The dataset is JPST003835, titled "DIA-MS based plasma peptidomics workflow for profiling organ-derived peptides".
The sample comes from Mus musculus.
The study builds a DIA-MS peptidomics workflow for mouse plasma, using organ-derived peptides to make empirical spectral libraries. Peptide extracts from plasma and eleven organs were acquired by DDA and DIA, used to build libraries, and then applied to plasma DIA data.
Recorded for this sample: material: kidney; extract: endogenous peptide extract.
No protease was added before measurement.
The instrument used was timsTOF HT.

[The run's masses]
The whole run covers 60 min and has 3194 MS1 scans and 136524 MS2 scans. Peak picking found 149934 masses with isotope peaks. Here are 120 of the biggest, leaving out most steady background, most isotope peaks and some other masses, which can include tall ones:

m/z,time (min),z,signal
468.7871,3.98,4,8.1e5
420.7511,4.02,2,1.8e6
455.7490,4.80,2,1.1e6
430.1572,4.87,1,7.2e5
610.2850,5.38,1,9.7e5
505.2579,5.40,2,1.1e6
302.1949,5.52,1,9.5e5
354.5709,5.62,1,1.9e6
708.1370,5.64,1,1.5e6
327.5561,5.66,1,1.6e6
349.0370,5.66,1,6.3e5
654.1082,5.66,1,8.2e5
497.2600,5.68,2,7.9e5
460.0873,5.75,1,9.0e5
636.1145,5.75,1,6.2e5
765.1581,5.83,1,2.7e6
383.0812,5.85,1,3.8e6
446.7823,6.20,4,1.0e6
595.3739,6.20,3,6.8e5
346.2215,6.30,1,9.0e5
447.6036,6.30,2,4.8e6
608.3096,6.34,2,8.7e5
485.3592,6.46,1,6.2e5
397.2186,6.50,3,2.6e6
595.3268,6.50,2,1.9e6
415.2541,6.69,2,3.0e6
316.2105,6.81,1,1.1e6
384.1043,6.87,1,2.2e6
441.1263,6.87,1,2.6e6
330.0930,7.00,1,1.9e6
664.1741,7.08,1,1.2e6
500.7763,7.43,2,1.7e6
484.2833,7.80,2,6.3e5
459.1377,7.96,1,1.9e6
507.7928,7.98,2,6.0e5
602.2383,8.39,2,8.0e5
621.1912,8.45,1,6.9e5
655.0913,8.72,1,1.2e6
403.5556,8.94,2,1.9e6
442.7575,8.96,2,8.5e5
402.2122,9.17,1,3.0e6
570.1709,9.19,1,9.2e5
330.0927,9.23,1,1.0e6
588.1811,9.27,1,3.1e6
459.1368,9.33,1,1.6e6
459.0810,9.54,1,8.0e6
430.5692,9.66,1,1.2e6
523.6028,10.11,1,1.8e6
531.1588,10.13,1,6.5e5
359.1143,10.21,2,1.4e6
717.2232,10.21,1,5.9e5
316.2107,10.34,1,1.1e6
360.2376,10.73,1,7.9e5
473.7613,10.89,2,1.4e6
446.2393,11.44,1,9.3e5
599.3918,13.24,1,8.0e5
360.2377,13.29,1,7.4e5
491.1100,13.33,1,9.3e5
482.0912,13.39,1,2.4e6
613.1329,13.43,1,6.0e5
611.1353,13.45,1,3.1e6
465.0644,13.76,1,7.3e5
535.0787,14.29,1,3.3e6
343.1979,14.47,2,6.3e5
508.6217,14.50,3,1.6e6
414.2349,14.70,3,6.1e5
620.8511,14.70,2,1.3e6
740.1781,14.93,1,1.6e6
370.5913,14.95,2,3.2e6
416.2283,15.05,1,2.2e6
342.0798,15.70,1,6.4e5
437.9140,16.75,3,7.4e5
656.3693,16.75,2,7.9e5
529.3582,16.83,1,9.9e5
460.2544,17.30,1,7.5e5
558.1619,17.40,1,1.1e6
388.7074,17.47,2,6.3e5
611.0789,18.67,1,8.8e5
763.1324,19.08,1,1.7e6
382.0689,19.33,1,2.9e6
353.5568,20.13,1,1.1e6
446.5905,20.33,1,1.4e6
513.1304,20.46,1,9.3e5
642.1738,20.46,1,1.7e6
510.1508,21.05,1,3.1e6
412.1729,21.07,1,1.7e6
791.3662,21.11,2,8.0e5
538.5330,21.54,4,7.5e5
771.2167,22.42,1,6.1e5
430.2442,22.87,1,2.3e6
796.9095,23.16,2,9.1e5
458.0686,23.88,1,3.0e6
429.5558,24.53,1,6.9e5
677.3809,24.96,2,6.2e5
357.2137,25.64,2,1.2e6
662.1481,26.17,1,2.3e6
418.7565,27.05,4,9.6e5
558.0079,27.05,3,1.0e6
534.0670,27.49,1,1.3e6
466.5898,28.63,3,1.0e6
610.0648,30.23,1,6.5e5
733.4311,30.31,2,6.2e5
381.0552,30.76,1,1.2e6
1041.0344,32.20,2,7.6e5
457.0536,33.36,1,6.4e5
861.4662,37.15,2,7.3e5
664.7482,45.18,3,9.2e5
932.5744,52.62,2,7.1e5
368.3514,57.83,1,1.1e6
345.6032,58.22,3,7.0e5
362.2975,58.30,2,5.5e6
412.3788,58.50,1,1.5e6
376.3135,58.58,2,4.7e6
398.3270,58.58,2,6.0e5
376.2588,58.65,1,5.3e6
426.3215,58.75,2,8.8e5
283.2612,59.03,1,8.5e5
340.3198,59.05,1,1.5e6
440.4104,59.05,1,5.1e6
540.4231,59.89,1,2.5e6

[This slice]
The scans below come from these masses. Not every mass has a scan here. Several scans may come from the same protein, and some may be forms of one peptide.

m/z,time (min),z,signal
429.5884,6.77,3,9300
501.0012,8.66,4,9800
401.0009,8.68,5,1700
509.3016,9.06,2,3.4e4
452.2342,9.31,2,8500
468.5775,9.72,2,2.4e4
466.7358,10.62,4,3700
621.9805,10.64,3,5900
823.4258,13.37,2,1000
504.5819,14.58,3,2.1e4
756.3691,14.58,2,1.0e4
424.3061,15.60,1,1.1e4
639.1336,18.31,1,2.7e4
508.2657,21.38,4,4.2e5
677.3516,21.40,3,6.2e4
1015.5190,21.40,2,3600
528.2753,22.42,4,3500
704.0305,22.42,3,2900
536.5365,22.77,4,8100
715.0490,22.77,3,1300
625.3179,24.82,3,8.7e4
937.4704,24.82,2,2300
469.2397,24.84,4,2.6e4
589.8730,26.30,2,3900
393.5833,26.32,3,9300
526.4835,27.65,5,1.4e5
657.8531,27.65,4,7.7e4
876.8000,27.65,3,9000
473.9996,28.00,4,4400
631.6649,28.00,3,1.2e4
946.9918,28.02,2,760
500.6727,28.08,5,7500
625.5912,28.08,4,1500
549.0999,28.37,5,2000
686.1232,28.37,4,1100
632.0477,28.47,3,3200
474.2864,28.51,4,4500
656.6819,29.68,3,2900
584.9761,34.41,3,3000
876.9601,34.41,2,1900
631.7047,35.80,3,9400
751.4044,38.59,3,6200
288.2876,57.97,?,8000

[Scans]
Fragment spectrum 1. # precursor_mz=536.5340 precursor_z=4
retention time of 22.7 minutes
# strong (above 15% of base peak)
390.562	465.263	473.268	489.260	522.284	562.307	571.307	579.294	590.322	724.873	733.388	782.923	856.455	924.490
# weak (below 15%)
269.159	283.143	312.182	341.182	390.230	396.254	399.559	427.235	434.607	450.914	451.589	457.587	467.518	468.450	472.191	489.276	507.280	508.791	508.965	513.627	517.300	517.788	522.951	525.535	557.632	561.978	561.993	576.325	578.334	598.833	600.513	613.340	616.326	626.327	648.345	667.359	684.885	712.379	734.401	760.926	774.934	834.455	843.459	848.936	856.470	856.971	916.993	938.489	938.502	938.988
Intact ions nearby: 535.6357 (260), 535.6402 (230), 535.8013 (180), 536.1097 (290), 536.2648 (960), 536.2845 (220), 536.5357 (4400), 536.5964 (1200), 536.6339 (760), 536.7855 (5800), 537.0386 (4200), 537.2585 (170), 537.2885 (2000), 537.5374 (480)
Match: LRRPPGREAYPGDVFYLH
Estimated confidence: strong
Source protein: ATP synthase F(1) complex subunit alpha, mitochondrial (Atp5f1a, Q03265)
Fragment matches: 489.260 -> b13+++, 733.388 -> b13++, 782.923 -> b14++, 522.284 -> b14+++, 571.307 -> b15+++, 590.322 -> b10-NH3++, 856.455 -> b15++, 724.873 -> b13-NH3++, 579.294 -> y4, 473.268 -> b8-NH3++, 508.791 -> b9-NH3++, 269.159 -> y2, 667.359 -> b12-NH3++, 399.559 -> b10+++, 450.914 -> b12+++, 598.833 -> b10++, 517.300 -> b9++

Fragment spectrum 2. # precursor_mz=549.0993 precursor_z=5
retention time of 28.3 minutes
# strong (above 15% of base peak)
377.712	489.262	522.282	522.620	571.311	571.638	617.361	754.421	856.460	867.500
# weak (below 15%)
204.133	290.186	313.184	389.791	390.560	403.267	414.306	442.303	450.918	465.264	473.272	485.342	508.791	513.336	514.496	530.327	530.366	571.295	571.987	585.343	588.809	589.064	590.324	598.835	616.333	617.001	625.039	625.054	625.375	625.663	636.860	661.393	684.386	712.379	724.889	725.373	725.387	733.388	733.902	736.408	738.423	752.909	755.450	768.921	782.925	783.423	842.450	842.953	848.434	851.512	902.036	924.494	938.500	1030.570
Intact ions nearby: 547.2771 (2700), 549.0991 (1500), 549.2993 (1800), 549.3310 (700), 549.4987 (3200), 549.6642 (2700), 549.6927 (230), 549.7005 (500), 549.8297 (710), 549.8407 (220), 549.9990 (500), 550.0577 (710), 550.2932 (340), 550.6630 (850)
Compared with scan 1, the neutral mass is about 598.35 Da heavier. Shared peaks include that scan's b10++, b12+++, b13++, b13+++, b14++, b14+++, b15++ and b15+++. Moved by the same mass: scan 1's y2 to 867.500 (y7 here).
Match: LRRPPGREAYPGDVFYLHSRLLE
Estimated confidence: strong
Source protein: ATP synthase F(1) complex subunit alpha, mitochondrial (Atp5f1a, Q03265)
Fragment matches: 489.262 -> b13+++, 754.421 -> y6, 617.361 -> y5, 522.620 -> b14+++ M+1, 571.311 -> b15+++, 856.460 -> b15++, 867.500 -> y7, 522.282 -> b14+++, 377.712 -> y6++, 733.388 -> b13++, 590.324 -> b10-NH3++, 508.791 -> b9-NH3++, 473.272 -> b8-NH3++, 625.663 -> b16+++, 782.925 -> b14++, 598.835 -> b10++, 736.408 -> y6-H2O, 1030.570 -> y8, 724.889 -> y12++, 530.327 -> y4, 450.918 -> b12+++

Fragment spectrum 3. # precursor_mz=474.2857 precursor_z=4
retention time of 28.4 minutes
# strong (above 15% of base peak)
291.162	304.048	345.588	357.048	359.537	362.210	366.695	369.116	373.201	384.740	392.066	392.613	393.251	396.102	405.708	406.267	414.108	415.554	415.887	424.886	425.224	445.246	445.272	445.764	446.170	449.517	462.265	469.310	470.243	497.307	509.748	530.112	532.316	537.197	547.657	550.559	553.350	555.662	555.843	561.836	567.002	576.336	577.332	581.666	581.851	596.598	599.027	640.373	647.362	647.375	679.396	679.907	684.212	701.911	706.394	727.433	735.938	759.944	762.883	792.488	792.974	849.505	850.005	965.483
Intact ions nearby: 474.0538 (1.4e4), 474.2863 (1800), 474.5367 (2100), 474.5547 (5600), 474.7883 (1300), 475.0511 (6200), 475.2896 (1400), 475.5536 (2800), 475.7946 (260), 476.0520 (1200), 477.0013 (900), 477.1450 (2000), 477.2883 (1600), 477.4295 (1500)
Match: VPNILARAGNLKAITAGSK
Estimated confidence: very strong
Source protein: Endonuclease G, mitochondrial (Endog, O08600)
Fragment matches: 850.005 -> y17++ M+1, 735.938 -> y15++, 576.336 -> y6, 647.375 -> y7, 792.488 -> y16++, 849.505 -> y17++, 445.246 -> y5-H2O, 449.517 -> y18++++, 291.162 -> y3, 727.433 -> y15-NH3++, 679.396 -> y14++, 599.027 -> y18+++, 362.210 -> y4

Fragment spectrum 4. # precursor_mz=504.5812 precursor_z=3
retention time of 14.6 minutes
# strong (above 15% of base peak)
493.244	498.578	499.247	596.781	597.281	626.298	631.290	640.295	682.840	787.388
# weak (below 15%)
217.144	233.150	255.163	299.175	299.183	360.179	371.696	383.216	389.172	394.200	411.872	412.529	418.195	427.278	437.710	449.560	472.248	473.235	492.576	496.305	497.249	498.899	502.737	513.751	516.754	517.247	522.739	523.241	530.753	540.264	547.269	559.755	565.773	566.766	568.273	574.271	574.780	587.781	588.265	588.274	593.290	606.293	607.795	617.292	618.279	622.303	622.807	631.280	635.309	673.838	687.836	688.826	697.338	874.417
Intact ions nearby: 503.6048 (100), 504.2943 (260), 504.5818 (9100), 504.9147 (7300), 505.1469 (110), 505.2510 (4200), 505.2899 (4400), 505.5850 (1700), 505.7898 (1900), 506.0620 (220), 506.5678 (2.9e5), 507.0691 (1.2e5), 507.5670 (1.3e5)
Match: RAAKMNDSFGGGSLT
Estimated confidence: very strong
Source protein: ATP synthase F(1) complex subunit alpha, mitochondrial (Atp5f1a, Q03265)
Fragment matches: 631.290 -> b13-H2O++, 640.295 -> b13++, 498.578 -> p-H2O+++, 787.388 -> b7, 596.781 -> b12++, 394.200 -> b7++, 874.417 -> b8, 687.836 -> b14-H2O++, 530.753 -> b10-H2O++, 437.710 -> b8++, 502.737 -> b9-NH3++, 588.265 -> b12-NH3++, 427.278 -> b4, 587.781 -> b12-H2O++, 559.755 -> b11-NH3++, 299.183 -> b3, 233.150 -> y2, 498.899 -> p-NH3+++, 568.273 -> b11++, 473.235 -> y6-H2O

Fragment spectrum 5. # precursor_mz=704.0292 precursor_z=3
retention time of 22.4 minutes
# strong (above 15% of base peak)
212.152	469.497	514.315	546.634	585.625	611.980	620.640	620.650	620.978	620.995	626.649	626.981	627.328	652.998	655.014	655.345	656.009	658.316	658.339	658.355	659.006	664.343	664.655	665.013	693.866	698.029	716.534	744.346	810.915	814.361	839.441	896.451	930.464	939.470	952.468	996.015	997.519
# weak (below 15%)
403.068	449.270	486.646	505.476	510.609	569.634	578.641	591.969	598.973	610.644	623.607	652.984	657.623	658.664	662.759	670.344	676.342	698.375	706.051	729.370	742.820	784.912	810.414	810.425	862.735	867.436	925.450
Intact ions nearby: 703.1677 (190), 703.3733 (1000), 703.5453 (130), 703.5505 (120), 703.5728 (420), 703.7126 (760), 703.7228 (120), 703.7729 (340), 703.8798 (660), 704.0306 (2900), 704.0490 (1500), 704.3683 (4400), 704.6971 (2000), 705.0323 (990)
Match: SRLLERAAKMNDSFGGGSLT
Estimated confidence: strong
Source protein: ATP synthase F(1) complex subunit alpha, mitochondrial (Atp5f1a, Q03265)
Fragment matches: 939.470 -> b18++, 930.464 -> b18-H2O++, 996.015 -> b19++, 698.029 -> p-H2O+++, 810.425 -> b14++, 449.270 -> b8++, 867.436 -> b16++

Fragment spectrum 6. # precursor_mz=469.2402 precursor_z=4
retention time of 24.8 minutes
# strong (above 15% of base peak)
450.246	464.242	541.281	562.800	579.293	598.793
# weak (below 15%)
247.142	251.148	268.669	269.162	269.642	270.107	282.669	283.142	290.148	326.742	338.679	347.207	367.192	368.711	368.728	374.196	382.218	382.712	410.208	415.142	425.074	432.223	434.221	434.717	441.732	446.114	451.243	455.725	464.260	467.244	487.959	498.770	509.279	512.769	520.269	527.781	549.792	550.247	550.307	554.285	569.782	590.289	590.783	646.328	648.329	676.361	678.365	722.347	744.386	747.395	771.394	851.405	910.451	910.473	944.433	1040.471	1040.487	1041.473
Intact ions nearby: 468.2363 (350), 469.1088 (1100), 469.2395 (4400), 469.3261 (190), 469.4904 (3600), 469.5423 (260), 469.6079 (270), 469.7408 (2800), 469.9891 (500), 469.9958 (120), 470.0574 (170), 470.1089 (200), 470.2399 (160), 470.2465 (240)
Relative to scan 1, the neutral mass is about 269.18 Da lighter. The peaks in common include that scan's y2 and y4. Moved by the same mass, divided by the ion's charge: scan 1's b9++ to 382.712 (b7++ here), b10++ to 464.242 (b8++ here), b13++ to 598.793 (b11++ here), b14++ to 648.329 (b12++ here).
Match: RPPGREAYPGDVFYLH
Estimated confidence: very strong
Source protein: ATP synthase F(1) complex subunit alpha, mitochondrial (Atp5f1a, Q03265)
Fragment matches: 598.793 -> b11++, 464.242 -> b8++, 579.293 -> y4, 541.281 -> b10++, 382.712 -> b7++, 590.289 -> b11-NH3++, 432.223 -> y3, 269.162 -> y2, 648.329 -> b12++, 270.107 -> internal PGD, 678.365 -> y5, 410.208 -> internal VFY, 247.142 -> internal VF, 282.669 -> b5++, 290.148 -> y4++, 910.451 -> b8-NH3, 374.196 -> b7-NH3++, 747.395 -> b7-NH3, 512.769 -> b9++, 251.148 -> y2-H2O, 338.679 -> b6-NH3++, 455.725 -> b8-NH3++, 676.361 -> b6-NH3

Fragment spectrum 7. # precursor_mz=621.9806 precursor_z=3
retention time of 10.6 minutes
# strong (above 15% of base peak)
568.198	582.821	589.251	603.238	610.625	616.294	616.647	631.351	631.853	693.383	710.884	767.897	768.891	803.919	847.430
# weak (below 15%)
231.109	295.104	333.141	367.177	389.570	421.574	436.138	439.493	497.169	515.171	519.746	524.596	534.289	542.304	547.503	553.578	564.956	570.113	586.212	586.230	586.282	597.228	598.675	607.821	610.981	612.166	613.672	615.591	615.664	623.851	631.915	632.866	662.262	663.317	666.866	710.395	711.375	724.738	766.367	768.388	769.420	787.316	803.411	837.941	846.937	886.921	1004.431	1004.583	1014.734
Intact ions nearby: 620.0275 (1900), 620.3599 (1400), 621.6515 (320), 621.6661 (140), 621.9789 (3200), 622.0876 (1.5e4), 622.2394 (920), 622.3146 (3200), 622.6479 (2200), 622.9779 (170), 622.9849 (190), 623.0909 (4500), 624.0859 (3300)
Match: GNSADSAPPPGRHGQLFR
Estimated confidence: strong
Source protein: NLR family member X1 (Nlrx1, Q3TL44)
Fragment matches: 631.853 -> y11++ M+1, 631.351 -> y11++, 767.897 -> y14++, 582.821 -> y10++, 616.294 -> p-NH3+++, 603.238 -> b7, 666.866 -> y12++, 710.395 -> y13++, 515.171 -> b6-NH3, 837.941 -> y16-H2O++, 803.411 -> y15++, 586.212 -> b7-NH3, 231.109 -> a3, 564.956 -> y16+++, 846.937 -> y16++, 534.289 -> y9++

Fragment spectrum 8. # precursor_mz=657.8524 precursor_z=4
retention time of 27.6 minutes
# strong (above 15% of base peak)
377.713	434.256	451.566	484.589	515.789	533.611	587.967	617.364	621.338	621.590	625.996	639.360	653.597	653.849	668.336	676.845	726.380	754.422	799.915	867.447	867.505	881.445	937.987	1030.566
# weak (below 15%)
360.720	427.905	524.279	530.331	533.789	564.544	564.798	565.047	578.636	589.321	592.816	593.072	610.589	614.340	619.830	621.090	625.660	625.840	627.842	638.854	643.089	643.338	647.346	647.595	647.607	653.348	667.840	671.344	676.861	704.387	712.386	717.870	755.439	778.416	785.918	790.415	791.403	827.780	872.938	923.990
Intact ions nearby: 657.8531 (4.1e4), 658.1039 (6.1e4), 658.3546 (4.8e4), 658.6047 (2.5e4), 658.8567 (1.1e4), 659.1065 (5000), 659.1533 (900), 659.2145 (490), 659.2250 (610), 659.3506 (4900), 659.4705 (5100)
Against scan 2, the neutral mass is about 113.08 Da lighter. Shared peaks include scan 2's y4, y5, y6, y6++, y7 and y8. Shifted by that mass, divided by the ion's charge: that scan's b13++ to 676.845 (b12++ here), b13+++ to 451.566 (b12+++ here), b14++ to 726.380 (b13++ here), b14+++ to 484.589 (b13+++ here), b15++ to 799.915 (b14++ here).
Match: RRPPGREAYPGDVFYLHSRLLE
Estimated confidence: strong
Source protein: ATP synthase F(1) complex subunit alpha, mitochondrial (Atp5f1a, Q03265)
Fragment matches: 754.422 -> y6, 451.566 -> b12+++, 617.364 -> y5, 676.845 -> b12++, 867.505 -> y7, 799.915 -> b14++, 533.611 -> b14+++, 587.967 -> b15+++, 653.597 -> p-NH3++++, 484.589 -> b13+++, 726.380 -> b13++, 653.849 -> p-NH3++++ M+1, 377.713 -> y6++, 881.445 -> b15++, 625.996 -> b16+++ M+1, 515.789 -> y8++, 937.987 -> b16++, 1030.566 -> y8, 668.336 -> b12-NH3++, 434.256 -> y7++, 625.660 -> b16+++, 589.321 -> y9++, 638.854 -> y10++, 827.780 -> b21+++, 791.403 -> b14-NH3++, 530.331 -> y4, 653.348 -> p-H2O++++, 717.870 -> b13-NH3++, 360.720 -> b6++, 872.938 -> b15-NH3++, 671.344 -> b17+++, 667.840 -> b12-H2O++

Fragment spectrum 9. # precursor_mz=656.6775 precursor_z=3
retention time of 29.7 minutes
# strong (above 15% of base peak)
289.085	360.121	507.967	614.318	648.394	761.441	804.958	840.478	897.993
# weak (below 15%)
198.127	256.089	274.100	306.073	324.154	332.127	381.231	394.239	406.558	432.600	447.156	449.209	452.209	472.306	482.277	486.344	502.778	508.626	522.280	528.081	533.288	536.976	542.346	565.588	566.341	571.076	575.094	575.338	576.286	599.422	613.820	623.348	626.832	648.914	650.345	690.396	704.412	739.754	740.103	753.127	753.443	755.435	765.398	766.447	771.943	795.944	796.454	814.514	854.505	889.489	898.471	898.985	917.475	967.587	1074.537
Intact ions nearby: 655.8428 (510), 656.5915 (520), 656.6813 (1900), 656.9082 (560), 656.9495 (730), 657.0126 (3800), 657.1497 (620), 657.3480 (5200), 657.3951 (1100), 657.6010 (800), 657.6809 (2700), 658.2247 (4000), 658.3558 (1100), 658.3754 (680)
Match: [Acetyl]-MDASPEPQQKGGTLVLVR
Estimated confidence: strong
Source protein: Sulfate anion transporter 1 (Slc26a1, P58735)
Fragment matches: 761.441 -> y14++, 648.394 -> y12++, 360.121 -> b3, 804.958 -> y15++, 289.085 -> b2, 897.993 -> y17++, 840.478 -> y16++, 814.514 -> y8, 536.976 -> y15+++, 332.127 -> a3, 447.156 -> b4, 486.344 -> y4, 704.412 -> y13-NH3++, 599.422 -> y5, 796.454 -> y15-NH3++, 324.154 -> internal PEP, 795.944 -> y15-H2O++

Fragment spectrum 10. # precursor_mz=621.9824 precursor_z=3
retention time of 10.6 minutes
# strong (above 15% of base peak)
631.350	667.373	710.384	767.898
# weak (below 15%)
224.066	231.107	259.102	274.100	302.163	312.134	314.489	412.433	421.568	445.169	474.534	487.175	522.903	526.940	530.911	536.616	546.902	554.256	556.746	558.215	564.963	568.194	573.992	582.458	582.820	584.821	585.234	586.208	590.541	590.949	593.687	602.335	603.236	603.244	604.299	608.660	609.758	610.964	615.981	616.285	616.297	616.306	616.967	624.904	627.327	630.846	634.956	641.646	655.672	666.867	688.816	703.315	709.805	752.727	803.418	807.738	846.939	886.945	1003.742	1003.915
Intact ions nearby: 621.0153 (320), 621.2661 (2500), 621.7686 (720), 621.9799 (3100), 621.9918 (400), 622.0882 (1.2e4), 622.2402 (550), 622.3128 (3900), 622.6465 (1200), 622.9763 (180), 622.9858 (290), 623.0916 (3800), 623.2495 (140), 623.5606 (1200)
Same precursor as scan 7 and at about the same time. Recurring here: scan 7's b7, y10++, y11++, y12++, y13++, y14++, y15++ and y16++.
Match: GNSADSAPPPGRHGQLFR
Estimated confidence: strong
Source protein: NLR family member X1 (Nlrx1, Q3TL44)
Fragment matches: 631.350 -> y11++, 710.384 -> y13++, 767.898 -> y14++, 615.981 -> p-H2O+++, 445.169 -> b5, 582.820 -> y10++, 666.867 -> y12++, 259.102 -> b3, 803.418 -> y15++, 586.208 -> b7-NH3, 616.306 -> p-NH3+++, 585.234 -> b7-H2O, 302.163 -> y5-NH3++, 603.236 -> b7, 231.107 -> a3, 846.939 -> y16++, 554.256 -> b12++, 312.134 -> b4-H2O

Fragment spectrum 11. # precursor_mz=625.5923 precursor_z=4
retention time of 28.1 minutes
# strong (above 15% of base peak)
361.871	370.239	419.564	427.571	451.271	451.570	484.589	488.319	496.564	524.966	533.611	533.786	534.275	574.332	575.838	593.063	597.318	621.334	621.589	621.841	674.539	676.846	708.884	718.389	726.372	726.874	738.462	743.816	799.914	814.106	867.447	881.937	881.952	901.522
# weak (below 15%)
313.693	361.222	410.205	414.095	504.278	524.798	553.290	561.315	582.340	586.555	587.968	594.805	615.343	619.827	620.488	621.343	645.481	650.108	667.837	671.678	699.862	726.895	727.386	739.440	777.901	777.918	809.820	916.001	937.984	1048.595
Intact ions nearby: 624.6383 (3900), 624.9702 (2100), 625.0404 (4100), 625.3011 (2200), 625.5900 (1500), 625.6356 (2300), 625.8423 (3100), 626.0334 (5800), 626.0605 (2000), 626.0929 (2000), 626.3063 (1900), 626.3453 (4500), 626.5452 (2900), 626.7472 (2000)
Against scan 8, the neutral mass is about 129.04 Da lighter. Shared peaks include that scan's b12++, b12+++, b13++, b13+++, b14++, b14+++, b15+++ and b16++. Shifted by that mass, divided by the ion's charge: scan 8's y5 to 488.319 (y4 here), y7 to 738.462 (y6 here), y8 to 901.522 (y7 here), y8++ to 451.271 (y7++ here), y9++ to 524.798 (y8++ here).
Match: RRPPGREAYPGDVFYLHSRLL
Estimated confidence: strong
Source protein: ATP synthase F(1) complex subunit alpha, mitochondrial (Atp5f1a, Q03265)
Fragment matches: 676.846 -> b12++, 451.570 -> b12+++, 533.611 -> b14+++, 738.462 -> y6, 488.319 -> y4, 484.589 -> b13+++, 621.589 -> p-NH3++++ M+1, 799.914 -> b14++, 726.874 -> b13++ M+1, 621.841 -> p-NH3++++ M+2, 726.372 -> b13++, 901.522 -> y7, 708.884 -> y12++, 451.271 -> y7++, 621.334 -> p-NH3++++, 881.937 -> y15-NH3++, 361.871 -> b9+++, 533.786 -> b9-NH3++, 574.332 -> y9++, 410.205 -> internal VFY, 361.222 -> y6-NH3++, 937.984 -> b16++, 667.837 -> b12-H2O++, 1048.595 -> y8, 524.798 -> y8++, 587.968 -> b15+++

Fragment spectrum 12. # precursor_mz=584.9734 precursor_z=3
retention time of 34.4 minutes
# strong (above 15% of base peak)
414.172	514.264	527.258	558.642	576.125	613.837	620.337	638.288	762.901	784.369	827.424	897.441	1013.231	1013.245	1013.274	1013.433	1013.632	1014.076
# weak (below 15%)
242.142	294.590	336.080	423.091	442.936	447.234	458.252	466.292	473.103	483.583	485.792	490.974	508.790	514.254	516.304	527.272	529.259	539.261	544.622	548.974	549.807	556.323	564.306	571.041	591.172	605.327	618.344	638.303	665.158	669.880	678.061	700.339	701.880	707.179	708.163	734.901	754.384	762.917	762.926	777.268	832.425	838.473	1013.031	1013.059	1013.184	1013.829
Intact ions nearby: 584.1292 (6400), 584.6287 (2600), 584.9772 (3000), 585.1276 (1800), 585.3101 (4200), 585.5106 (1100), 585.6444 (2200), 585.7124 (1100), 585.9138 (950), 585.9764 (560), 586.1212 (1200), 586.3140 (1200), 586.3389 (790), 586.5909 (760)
Match: VEGEVKTLLEQLGGSGH
Estimated confidence: very strong
Source protein: NLR family member X1 (Nlrx1, Q3TL44)
Fragment matches: 762.901 -> y15++, 414.172 -> y5, 527.258 -> y6, 827.424 -> y16++, 638.288 -> y7-NH3, 620.337 -> y12++, 613.837 -> b11++, 784.369 -> y8, 897.441 -> y9, 605.327 -> b11-NH3++, 669.880 -> y13++, 754.384 -> y15-NH3++, 549.807 -> b10++, 838.473 -> b8-H2O, 514.254 -> b5

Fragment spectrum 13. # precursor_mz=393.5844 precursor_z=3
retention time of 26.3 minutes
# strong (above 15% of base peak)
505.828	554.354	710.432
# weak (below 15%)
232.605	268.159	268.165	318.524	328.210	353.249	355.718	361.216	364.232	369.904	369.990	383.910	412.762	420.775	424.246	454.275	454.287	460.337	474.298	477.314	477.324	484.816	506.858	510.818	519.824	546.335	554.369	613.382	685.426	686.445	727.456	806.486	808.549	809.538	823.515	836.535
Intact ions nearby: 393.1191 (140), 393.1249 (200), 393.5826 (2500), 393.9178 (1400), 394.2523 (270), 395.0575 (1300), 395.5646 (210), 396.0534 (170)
Match: APGIIPRISVR
Estimated confidence: very strong
Source protein: ATP synthase F(1) complex subunit alpha, mitochondrial (Atp5f1a, Q03265)
Fragment matches: 505.828 -> y9++, 710.432 -> y6-NH3, 554.354 -> y10++, 364.232 -> y6++, 369.904 -> y10+++, 477.314 -> y8++, 420.775 -> y7++, 355.718 -> y6-NH3++, 823.515 -> y7-NH3, 613.382 -> y5-NH3, 361.216 -> y3, 727.456 -> y6, 454.275 -> internal PRIS, 474.298 -> y4, 268.165 -> internal PGI

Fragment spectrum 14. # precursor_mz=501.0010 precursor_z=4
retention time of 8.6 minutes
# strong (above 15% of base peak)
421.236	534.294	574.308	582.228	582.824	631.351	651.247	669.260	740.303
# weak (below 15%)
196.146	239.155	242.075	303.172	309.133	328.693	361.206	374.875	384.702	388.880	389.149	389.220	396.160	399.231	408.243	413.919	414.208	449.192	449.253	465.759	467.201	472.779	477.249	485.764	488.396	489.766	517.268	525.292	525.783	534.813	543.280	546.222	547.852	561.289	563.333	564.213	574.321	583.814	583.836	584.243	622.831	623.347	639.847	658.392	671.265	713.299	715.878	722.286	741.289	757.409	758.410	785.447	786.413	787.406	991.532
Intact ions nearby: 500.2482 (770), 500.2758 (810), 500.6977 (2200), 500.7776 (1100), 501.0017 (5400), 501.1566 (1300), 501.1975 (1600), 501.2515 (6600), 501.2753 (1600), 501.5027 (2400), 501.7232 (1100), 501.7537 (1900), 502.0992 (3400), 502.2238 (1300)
Compared with scan 10, the neutral mass is about 137.05 Da heavier. Recurring here: scan 10's y10++ and y11++. Moved by the same mass: scan 10's b3 to 396.160 (b4 here), b5 to 582.228 (b6 here), b7 to 740.303 (b8 here).
Match: HGNSADSAPPPGRHGQLFR
Estimated confidence: very strong
Source protein: NLR family member X1 (Nlrx1, Q3TL44)
Fragment matches: 582.824 -> y10++, 631.351 -> y11++, 534.294 -> y9++, 582.228 -> b6, 669.260 -> b7, 740.303 -> b8, 651.247 -> b7-H2O, 421.236 -> y11+++, 574.308 -> y10-NH3++, 396.160 -> b4, 467.201 -> b5, 525.783 -> y9-NH3++, 722.286 -> b8-H2O, 389.220 -> internal QLF, 622.831 -> y11-NH3++, 564.213 -> b6-H2O, 449.192 -> b5-H2O, 563.333 -> y4, 477.249 -> y8-NH3++, 309.133 -> b3, 485.764 -> y8++, 757.409 -> y6, 388.880 -> y10+++

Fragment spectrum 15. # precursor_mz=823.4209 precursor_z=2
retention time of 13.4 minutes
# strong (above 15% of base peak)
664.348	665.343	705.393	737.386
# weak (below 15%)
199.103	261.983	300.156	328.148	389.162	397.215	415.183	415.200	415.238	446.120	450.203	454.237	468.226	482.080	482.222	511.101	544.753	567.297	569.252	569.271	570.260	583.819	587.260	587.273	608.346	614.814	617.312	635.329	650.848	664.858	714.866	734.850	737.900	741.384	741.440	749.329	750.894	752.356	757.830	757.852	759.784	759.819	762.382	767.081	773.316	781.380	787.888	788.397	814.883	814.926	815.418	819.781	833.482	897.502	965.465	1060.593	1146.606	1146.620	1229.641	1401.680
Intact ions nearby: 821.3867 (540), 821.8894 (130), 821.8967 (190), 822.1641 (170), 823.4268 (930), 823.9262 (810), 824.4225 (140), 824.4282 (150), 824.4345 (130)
Match: ATPTESPEKPPPPAVQ
Estimated confidence: strong
Source protein: Uncharacterized protein C1orf198 homolog (Q8C3W1)
Fragment matches: 737.386 -> y14++, 705.393 -> y7, 665.343 -> b13++, 415.183 -> internal PTES, 587.273 -> b6, 1146.620 -> y11, 397.215 -> y4-NH3, 482.222 -> b5-H2O, 833.482 -> y8, 741.384 -> b15-H2O++, 569.252 -> b6-H2O, 300.156 -> y3-NH3, 608.346 -> y6, 814.926 -> p-NH3++

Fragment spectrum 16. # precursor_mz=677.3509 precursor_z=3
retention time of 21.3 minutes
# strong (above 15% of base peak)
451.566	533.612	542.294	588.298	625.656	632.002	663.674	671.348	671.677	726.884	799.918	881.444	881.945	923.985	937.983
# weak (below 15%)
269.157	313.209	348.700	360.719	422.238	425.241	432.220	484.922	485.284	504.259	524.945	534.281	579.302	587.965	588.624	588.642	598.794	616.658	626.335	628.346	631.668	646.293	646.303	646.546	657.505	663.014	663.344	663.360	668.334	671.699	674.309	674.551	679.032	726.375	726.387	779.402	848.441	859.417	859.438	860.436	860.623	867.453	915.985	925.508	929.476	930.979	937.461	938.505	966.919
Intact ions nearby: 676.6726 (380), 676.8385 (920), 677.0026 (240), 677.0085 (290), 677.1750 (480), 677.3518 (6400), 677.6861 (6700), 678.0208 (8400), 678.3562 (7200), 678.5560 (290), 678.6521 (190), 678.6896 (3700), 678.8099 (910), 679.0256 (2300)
Relative to scan 1, this peptide measures about 113.08 Da lighter. Recurring here: scan 1's y2 and y4. Shifted by that mass, divided by the ion's charge: that scan's b10++ to 542.294 (b9++ here), b14++ to 726.375 (b13++ here), b15++ to 799.918 (b14++ here).
Match: RRPPGREAYPGDVFYLH
Estimated confidence: very strong
Source protein: ATP synthase F(1) complex subunit alpha, mitochondrial (Atp5f1a, Q03265)
Fragment matches: 937.983 -> b16++, 671.677 -> p-NH3+++, 881.945 -> b15++ M+1, 671.348 -> p-H2O+++, 881.444 -> b15++, 799.918 -> b14++, 542.294 -> b9++, 668.334 -> b12-NH3++, 269.157 -> y2, 360.719 -> b6++, 859.417 -> y15++, 929.476 -> b16-NH3++, 937.461 -> y16++, 432.220 -> y3, 726.375 -> b13++, 313.209 -> b2, 579.302 -> y4, 425.241 -> b7++

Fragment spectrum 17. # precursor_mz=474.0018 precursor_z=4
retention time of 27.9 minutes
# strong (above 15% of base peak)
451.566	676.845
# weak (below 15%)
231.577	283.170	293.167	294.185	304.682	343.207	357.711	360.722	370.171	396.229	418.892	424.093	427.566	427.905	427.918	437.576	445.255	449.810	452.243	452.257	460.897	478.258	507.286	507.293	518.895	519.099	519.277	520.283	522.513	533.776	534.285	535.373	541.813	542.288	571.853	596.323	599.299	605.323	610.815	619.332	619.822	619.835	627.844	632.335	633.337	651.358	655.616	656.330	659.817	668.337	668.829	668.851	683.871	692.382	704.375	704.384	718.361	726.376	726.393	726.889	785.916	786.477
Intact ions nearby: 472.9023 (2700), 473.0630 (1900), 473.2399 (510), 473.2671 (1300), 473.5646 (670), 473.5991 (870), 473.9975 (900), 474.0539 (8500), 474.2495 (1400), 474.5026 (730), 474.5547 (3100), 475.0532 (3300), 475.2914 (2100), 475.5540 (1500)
Relative to scan 11, the neutral mass is about 606.36 Da lighter. Shared peaks include that scan's b12++, b12+++ and b13++.
Match: RRPPGREAYPGDVFYL
Estimated confidence: strong
Source protein: ATP synthase F(1) complex subunit alpha, mitochondrial (Atp5f1a, Q03265)
Fragment matches: 451.566 -> b12+++, 676.845 -> b12++, 668.337 -> b12-NH3++, 533.776 -> b9-NH3++, 656.330 -> y5, 726.376 -> b13++, 610.815 -> b11-NH3++, 619.835 -> b11++ M+1, 619.332 -> b11++, 360.722 -> b6++

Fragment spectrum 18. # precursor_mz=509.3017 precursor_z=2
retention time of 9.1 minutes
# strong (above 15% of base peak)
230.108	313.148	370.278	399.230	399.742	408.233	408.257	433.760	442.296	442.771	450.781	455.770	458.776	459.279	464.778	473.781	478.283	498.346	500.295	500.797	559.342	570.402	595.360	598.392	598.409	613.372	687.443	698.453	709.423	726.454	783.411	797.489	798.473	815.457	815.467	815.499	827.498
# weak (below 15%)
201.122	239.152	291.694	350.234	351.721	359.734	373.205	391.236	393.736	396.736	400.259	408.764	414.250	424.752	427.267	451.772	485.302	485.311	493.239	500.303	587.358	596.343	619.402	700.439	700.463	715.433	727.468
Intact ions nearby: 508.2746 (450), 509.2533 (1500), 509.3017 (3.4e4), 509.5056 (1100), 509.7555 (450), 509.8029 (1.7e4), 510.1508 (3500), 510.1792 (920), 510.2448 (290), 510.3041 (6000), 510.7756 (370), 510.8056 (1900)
Match: TTQKKLDLA
Estimated confidence: very strong
Source protein: Mitoregulin (Mtln, Q8BT35)
Fragment matches: 687.443 -> y6, 408.233 -> b7++, 399.230 -> b7-H2O++, 455.770 -> b8-H2O++, 313.148 -> b3-H2O, 815.499 -> y7, 458.776 -> y8++, 464.778 -> b8++, 797.489 -> y7-H2O, 498.346 -> internal QKKL, 815.467 -> b7, 399.742 -> y7-NH3++, 559.342 -> y5, 500.295 -> p-H2O++, 798.473 -> y7-NH3, 408.257 -> y7++, 485.311 -> internal KKLD, 587.358 -> b5, 700.439 -> b6

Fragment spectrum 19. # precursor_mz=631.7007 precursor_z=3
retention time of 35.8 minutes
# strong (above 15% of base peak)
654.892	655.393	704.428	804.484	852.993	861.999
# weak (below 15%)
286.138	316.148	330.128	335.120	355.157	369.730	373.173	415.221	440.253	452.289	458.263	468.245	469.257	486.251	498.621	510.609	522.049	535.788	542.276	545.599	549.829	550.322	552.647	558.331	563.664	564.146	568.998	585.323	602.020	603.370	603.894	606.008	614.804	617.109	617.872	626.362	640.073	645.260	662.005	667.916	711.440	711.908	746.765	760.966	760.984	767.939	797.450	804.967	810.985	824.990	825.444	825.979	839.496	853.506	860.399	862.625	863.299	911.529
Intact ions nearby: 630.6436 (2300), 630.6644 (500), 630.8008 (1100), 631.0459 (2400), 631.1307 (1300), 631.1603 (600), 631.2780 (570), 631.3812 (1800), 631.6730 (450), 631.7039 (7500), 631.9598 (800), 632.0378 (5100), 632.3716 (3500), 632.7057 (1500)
Match: AVDSLVPIGRGQRELIIG
Estimated confidence: strong
Source protein: ATP synthase F(1) complex subunit alpha, mitochondrial (Atp5f1a, Q03265)
Fragment matches: 861.999 -> y16++, 655.393 -> y12++ M+1, 654.892 -> y12++, 704.428 -> y13++, 804.484 -> y15++, 852.993 -> b16++, 760.966 -> y14++, 468.245 -> b5-H2O, 373.173 -> b4, 458.263 -> a5, 911.529 -> y17++, 486.251 -> b5, 286.138 -> b3, 355.157 -> b4-H2O, 585.323 -> b6, 316.148 -> internal DSL, 549.829 -> y10++, 415.221 -> internal VDSL

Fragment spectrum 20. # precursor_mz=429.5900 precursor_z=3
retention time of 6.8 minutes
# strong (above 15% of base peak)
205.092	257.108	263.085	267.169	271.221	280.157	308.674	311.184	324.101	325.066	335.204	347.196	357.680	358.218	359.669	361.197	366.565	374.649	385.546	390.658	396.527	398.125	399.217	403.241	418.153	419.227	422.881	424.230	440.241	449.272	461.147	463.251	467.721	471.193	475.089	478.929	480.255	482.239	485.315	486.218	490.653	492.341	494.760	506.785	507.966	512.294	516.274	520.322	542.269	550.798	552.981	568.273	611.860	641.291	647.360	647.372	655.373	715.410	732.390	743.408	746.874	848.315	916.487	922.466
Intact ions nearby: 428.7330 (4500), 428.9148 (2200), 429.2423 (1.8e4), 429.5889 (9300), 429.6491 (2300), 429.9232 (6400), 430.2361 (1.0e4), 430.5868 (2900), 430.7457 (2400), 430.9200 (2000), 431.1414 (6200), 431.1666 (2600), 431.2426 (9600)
Match: RAGNLKAITAGSK
Estimated confidence: strong
Source protein: Endonuclease G, mitochondrial (Endog, O08600)
Fragment matches: 512.294 -> b5, 463.251 -> y5, 647.372 -> y7, 399.217 -> b4, 280.157 -> y6-NH3++

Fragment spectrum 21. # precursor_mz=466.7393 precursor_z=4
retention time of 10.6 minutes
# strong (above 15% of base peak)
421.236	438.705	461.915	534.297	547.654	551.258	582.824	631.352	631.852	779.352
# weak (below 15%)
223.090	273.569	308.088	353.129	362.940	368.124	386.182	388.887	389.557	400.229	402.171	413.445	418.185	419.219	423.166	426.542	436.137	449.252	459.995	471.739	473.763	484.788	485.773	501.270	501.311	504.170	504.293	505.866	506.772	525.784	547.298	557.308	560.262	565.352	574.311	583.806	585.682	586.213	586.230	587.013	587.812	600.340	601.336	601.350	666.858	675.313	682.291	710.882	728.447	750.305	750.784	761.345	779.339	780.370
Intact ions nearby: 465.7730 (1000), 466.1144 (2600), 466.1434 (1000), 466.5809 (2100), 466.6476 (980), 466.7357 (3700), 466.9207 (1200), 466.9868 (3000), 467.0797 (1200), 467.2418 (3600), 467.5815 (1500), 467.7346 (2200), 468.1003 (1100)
Same neutral mass as scan 7, at another charge and at about the same time. The peaks in common include that scan's y9++, y10++ and y11++.
Match: GNSADSAPPPGRHGQLFR
Estimated confidence: strong
Source protein: NLR family member X1 (Nlrx1, Q3TL44)
Fragment matches: 582.824 -> y10++, 534.297 -> y9++, 631.852 -> y11++ M+1, 631.352 -> y11++, 421.236 -> y11+++, 525.784 -> y9-NH3++, 574.311 -> y10-NH3++, 388.887 -> y10+++, 779.339 -> b9-H2O, 586.213 -> b7-NH3, 485.773 -> y8++

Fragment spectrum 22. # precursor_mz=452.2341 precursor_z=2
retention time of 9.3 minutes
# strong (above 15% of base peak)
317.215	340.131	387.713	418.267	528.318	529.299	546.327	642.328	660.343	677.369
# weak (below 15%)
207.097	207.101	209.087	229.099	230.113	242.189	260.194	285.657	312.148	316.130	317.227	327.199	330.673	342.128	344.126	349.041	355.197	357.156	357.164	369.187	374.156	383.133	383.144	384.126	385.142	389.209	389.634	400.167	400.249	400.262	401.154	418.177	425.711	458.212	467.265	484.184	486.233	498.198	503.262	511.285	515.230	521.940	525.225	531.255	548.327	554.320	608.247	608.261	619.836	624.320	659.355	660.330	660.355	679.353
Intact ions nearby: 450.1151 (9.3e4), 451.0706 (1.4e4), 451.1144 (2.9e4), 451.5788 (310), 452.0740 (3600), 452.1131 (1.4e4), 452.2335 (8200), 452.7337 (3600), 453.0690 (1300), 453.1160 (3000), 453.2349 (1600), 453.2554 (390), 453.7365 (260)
Match: EPMQTGIK
Estimated confidence: strong
Other candidates: EPMQTGLK - very weak
Source protein: ATP synthase F(1) complex subunit alpha, mitochondrial (Atp5f1a, Q03265)
Fragment matches (first sequence): 546.327 -> y5, 677.369 -> y6, 418.267 -> y4, 529.299 -> y5-NH3, 340.131 -> b3-H2O, 387.713 -> y7++, 528.318 -> y5-H2O, 660.343 -> y6-NH3, 317.215 -> y3, 330.673 -> y6-NH3++, 229.099 -> internal PM, 659.355 -> y6-H2O, 418.177 -> internal MQTG, 260.194 -> y2, 400.262 -> y4-H2O, 515.230 -> internal PMQTG, 230.113 -> internal QT

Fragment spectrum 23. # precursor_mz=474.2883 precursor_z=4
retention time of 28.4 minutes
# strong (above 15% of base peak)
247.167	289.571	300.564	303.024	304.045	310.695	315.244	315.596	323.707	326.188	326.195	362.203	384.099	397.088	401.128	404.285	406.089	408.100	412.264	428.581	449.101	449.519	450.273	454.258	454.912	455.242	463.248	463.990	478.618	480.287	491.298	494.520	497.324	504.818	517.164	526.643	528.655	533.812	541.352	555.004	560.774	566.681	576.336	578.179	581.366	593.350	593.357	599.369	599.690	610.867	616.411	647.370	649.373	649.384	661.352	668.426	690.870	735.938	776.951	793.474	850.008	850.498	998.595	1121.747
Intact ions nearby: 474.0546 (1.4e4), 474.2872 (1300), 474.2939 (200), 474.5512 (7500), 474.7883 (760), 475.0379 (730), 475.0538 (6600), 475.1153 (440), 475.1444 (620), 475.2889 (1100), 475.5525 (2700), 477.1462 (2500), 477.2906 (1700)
The same precursor as scan 3 and at about the same time. Recurring here: scan 3's y4, y6, y7, y15++ and y18++++.
Match: VPNILARAGNLKAITAGSK
Estimated confidence: strong
Source protein: Endonuclease G, mitochondrial (Endog, O08600)
Fragment matches: 449.519 -> y18++++, 735.938 -> y15++, 647.370 -> y7, 463.248 -> y5, 793.474 -> b16-H2O++, 528.655 -> y16+++, 576.336 -> y6, 362.203 -> y4

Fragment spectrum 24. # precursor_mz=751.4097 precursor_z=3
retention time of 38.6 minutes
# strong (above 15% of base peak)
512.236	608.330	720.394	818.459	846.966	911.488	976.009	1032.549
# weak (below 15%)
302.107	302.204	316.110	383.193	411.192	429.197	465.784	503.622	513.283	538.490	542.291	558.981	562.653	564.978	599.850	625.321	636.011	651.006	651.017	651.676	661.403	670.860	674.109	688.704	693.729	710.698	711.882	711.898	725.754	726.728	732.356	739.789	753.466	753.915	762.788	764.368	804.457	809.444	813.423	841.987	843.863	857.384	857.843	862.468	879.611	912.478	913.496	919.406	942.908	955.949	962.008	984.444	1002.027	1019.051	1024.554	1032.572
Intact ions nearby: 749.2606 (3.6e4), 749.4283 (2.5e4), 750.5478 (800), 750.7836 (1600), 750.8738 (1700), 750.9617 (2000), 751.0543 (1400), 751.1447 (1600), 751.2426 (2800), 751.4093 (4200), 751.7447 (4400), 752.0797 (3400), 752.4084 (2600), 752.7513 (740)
Match: EGDVVKRTGAIVDVPVGEELLG
Estimated confidence: strong
Source protein: ATP synthase F(1) complex subunit alpha, mitochondrial (Atp5f1a, Q03265)
Fragment matches: 976.009 -> b19++, 1032.549 -> b20++, 818.459 -> b16++, 911.488 -> b18++, 720.394 -> b14++, 846.966 -> b17++, 512.236 -> internal PVGEE, 383.193 -> internal PVGE, 670.860 -> b13++, 625.321 -> internal PVGEEL, 316.110 -> internal GEE, 302.204 -> y3, 813.423 -> y8, 809.444 -> b16-H2O++, 429.197 -> internal GEEL, 711.882 -> b14-NH3++

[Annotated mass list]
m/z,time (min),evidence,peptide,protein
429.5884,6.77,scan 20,RAGNLKAITAGSK,Endog
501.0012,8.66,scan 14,HGNSADSAPPPGRHGQLFR,Nlrx1
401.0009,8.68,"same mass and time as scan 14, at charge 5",HGNSADSAPPPGRHGQLFR,Nlrx1
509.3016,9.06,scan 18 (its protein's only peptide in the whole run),TTQKKLDLA,Mtln (rests on one peptide)
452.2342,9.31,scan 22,EPMQTGIK,Atp5f1a
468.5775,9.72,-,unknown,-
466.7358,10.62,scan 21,GNSADSAPPPGRHGQLFR,Nlrx1
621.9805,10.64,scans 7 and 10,GNSADSAPPPGRHGQLFR,Nlrx1
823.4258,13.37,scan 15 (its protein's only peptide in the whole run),ATPTESPEKPPPPAVQ,Uncharacterized protein C1orf198 homolog (Q8C3W1) (rests on one peptide)
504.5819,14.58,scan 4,RAAKMNDSFGGGSLT,Atp5f1a
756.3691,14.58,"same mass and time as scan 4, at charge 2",RAAKMNDSFGGGSLT,Atp5f1a
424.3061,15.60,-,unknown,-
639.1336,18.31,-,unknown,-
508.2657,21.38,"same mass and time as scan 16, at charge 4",RRPPGREAYPGDVFYLH,Atp5f1a
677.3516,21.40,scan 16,RRPPGREAYPGDVFYLH,Atp5f1a
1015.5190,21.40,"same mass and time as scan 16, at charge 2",RRPPGREAYPGDVFYLH,Atp5f1a
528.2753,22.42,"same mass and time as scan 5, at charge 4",SRLLERAAKMNDSFGGGSLT,Atp5f1a
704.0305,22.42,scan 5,SRLLERAAKMNDSFGGGSLT,Atp5f1a
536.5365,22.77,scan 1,LRRPPGREAYPGDVFYLH,Atp5f1a
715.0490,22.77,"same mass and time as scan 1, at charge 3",LRRPPGREAYPGDVFYLH,Atp5f1a
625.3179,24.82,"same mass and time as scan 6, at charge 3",RPPGREAYPGDVFYLH,Atp5f1a
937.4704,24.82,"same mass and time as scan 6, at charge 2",RPPGREAYPGDVFYLH,Atp5f1a
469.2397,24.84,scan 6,RPPGREAYPGDVFYLH,Atp5f1a
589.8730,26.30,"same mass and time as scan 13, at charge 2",APGIIPRISVR,Atp5f1a
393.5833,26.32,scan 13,APGIIPRISVR,Atp5f1a
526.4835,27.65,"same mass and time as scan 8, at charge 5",RRPPGREAYPGDVFYLHSRLLE,Atp5f1a
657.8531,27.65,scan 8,RRPPGREAYPGDVFYLHSRLLE,Atp5f1a
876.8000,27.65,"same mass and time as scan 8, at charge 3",RRPPGREAYPGDVFYLHSRLLE,Atp5f1a
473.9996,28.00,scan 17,RRPPGREAYPGDVFYL,Atp5f1a
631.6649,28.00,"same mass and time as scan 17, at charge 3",RRPPGREAYPGDVFYL,Atp5f1a
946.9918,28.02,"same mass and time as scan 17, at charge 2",RRPPGREAYPGDVFYL,Atp5f1a
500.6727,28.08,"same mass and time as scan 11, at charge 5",RRPPGREAYPGDVFYLHSRLL,Atp5f1a
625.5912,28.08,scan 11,RRPPGREAYPGDVFYLHSRLL,Atp5f1a
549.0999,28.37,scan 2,LRRPPGREAYPGDVFYLHSRLLE,Atp5f1a
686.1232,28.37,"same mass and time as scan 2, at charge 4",LRRPPGREAYPGDVFYLHSRLLE,Atp5f1a
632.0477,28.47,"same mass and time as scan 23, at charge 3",VPNILARAGNLKAITAGSK,Endog
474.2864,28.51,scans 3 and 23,VPNILARAGNLKAITAGSK,Endog
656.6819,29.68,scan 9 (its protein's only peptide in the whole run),[Acetyl]-MDASPEPQQKGGTLVLVR,Slc26a1 (rests on one peptide)
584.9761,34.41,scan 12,VEGEVKTLLEQLGGSGH,Nlrx1
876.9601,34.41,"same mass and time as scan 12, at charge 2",VEGEVKTLLEQLGGSGH,Nlrx1
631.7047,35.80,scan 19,AVDSLVPIGRGQRELIIG,Atp5f1a
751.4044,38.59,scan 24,EGDVVKRTGAIVDVPVGEELLG,Atp5f1a
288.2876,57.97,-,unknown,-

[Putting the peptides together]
- Scans 1, 2, 4, 5, 6, 8, 11, 13, 16, 17, 19, 22 and 24: 13 peptides of ATP synthase F(1) complex subunit alpha, mitochondrial (Atp5f1a, Q03265). These scans cover residues 127-148, 176-212 and 328-365 of its 553 residues.
- Scans 3, 20 and 23: 2 peptides of Endonuclease G, mitochondrial (Endog, O08600). These scans cover residues 276-294 of its 294 residues.
- Scans 7, 10, 12, 14 and 21: 3 peptides of NLR family member X1 (Nlrx1, Q3TL44). These scans cover residues 53-71 and 959-975 of its 975 residues.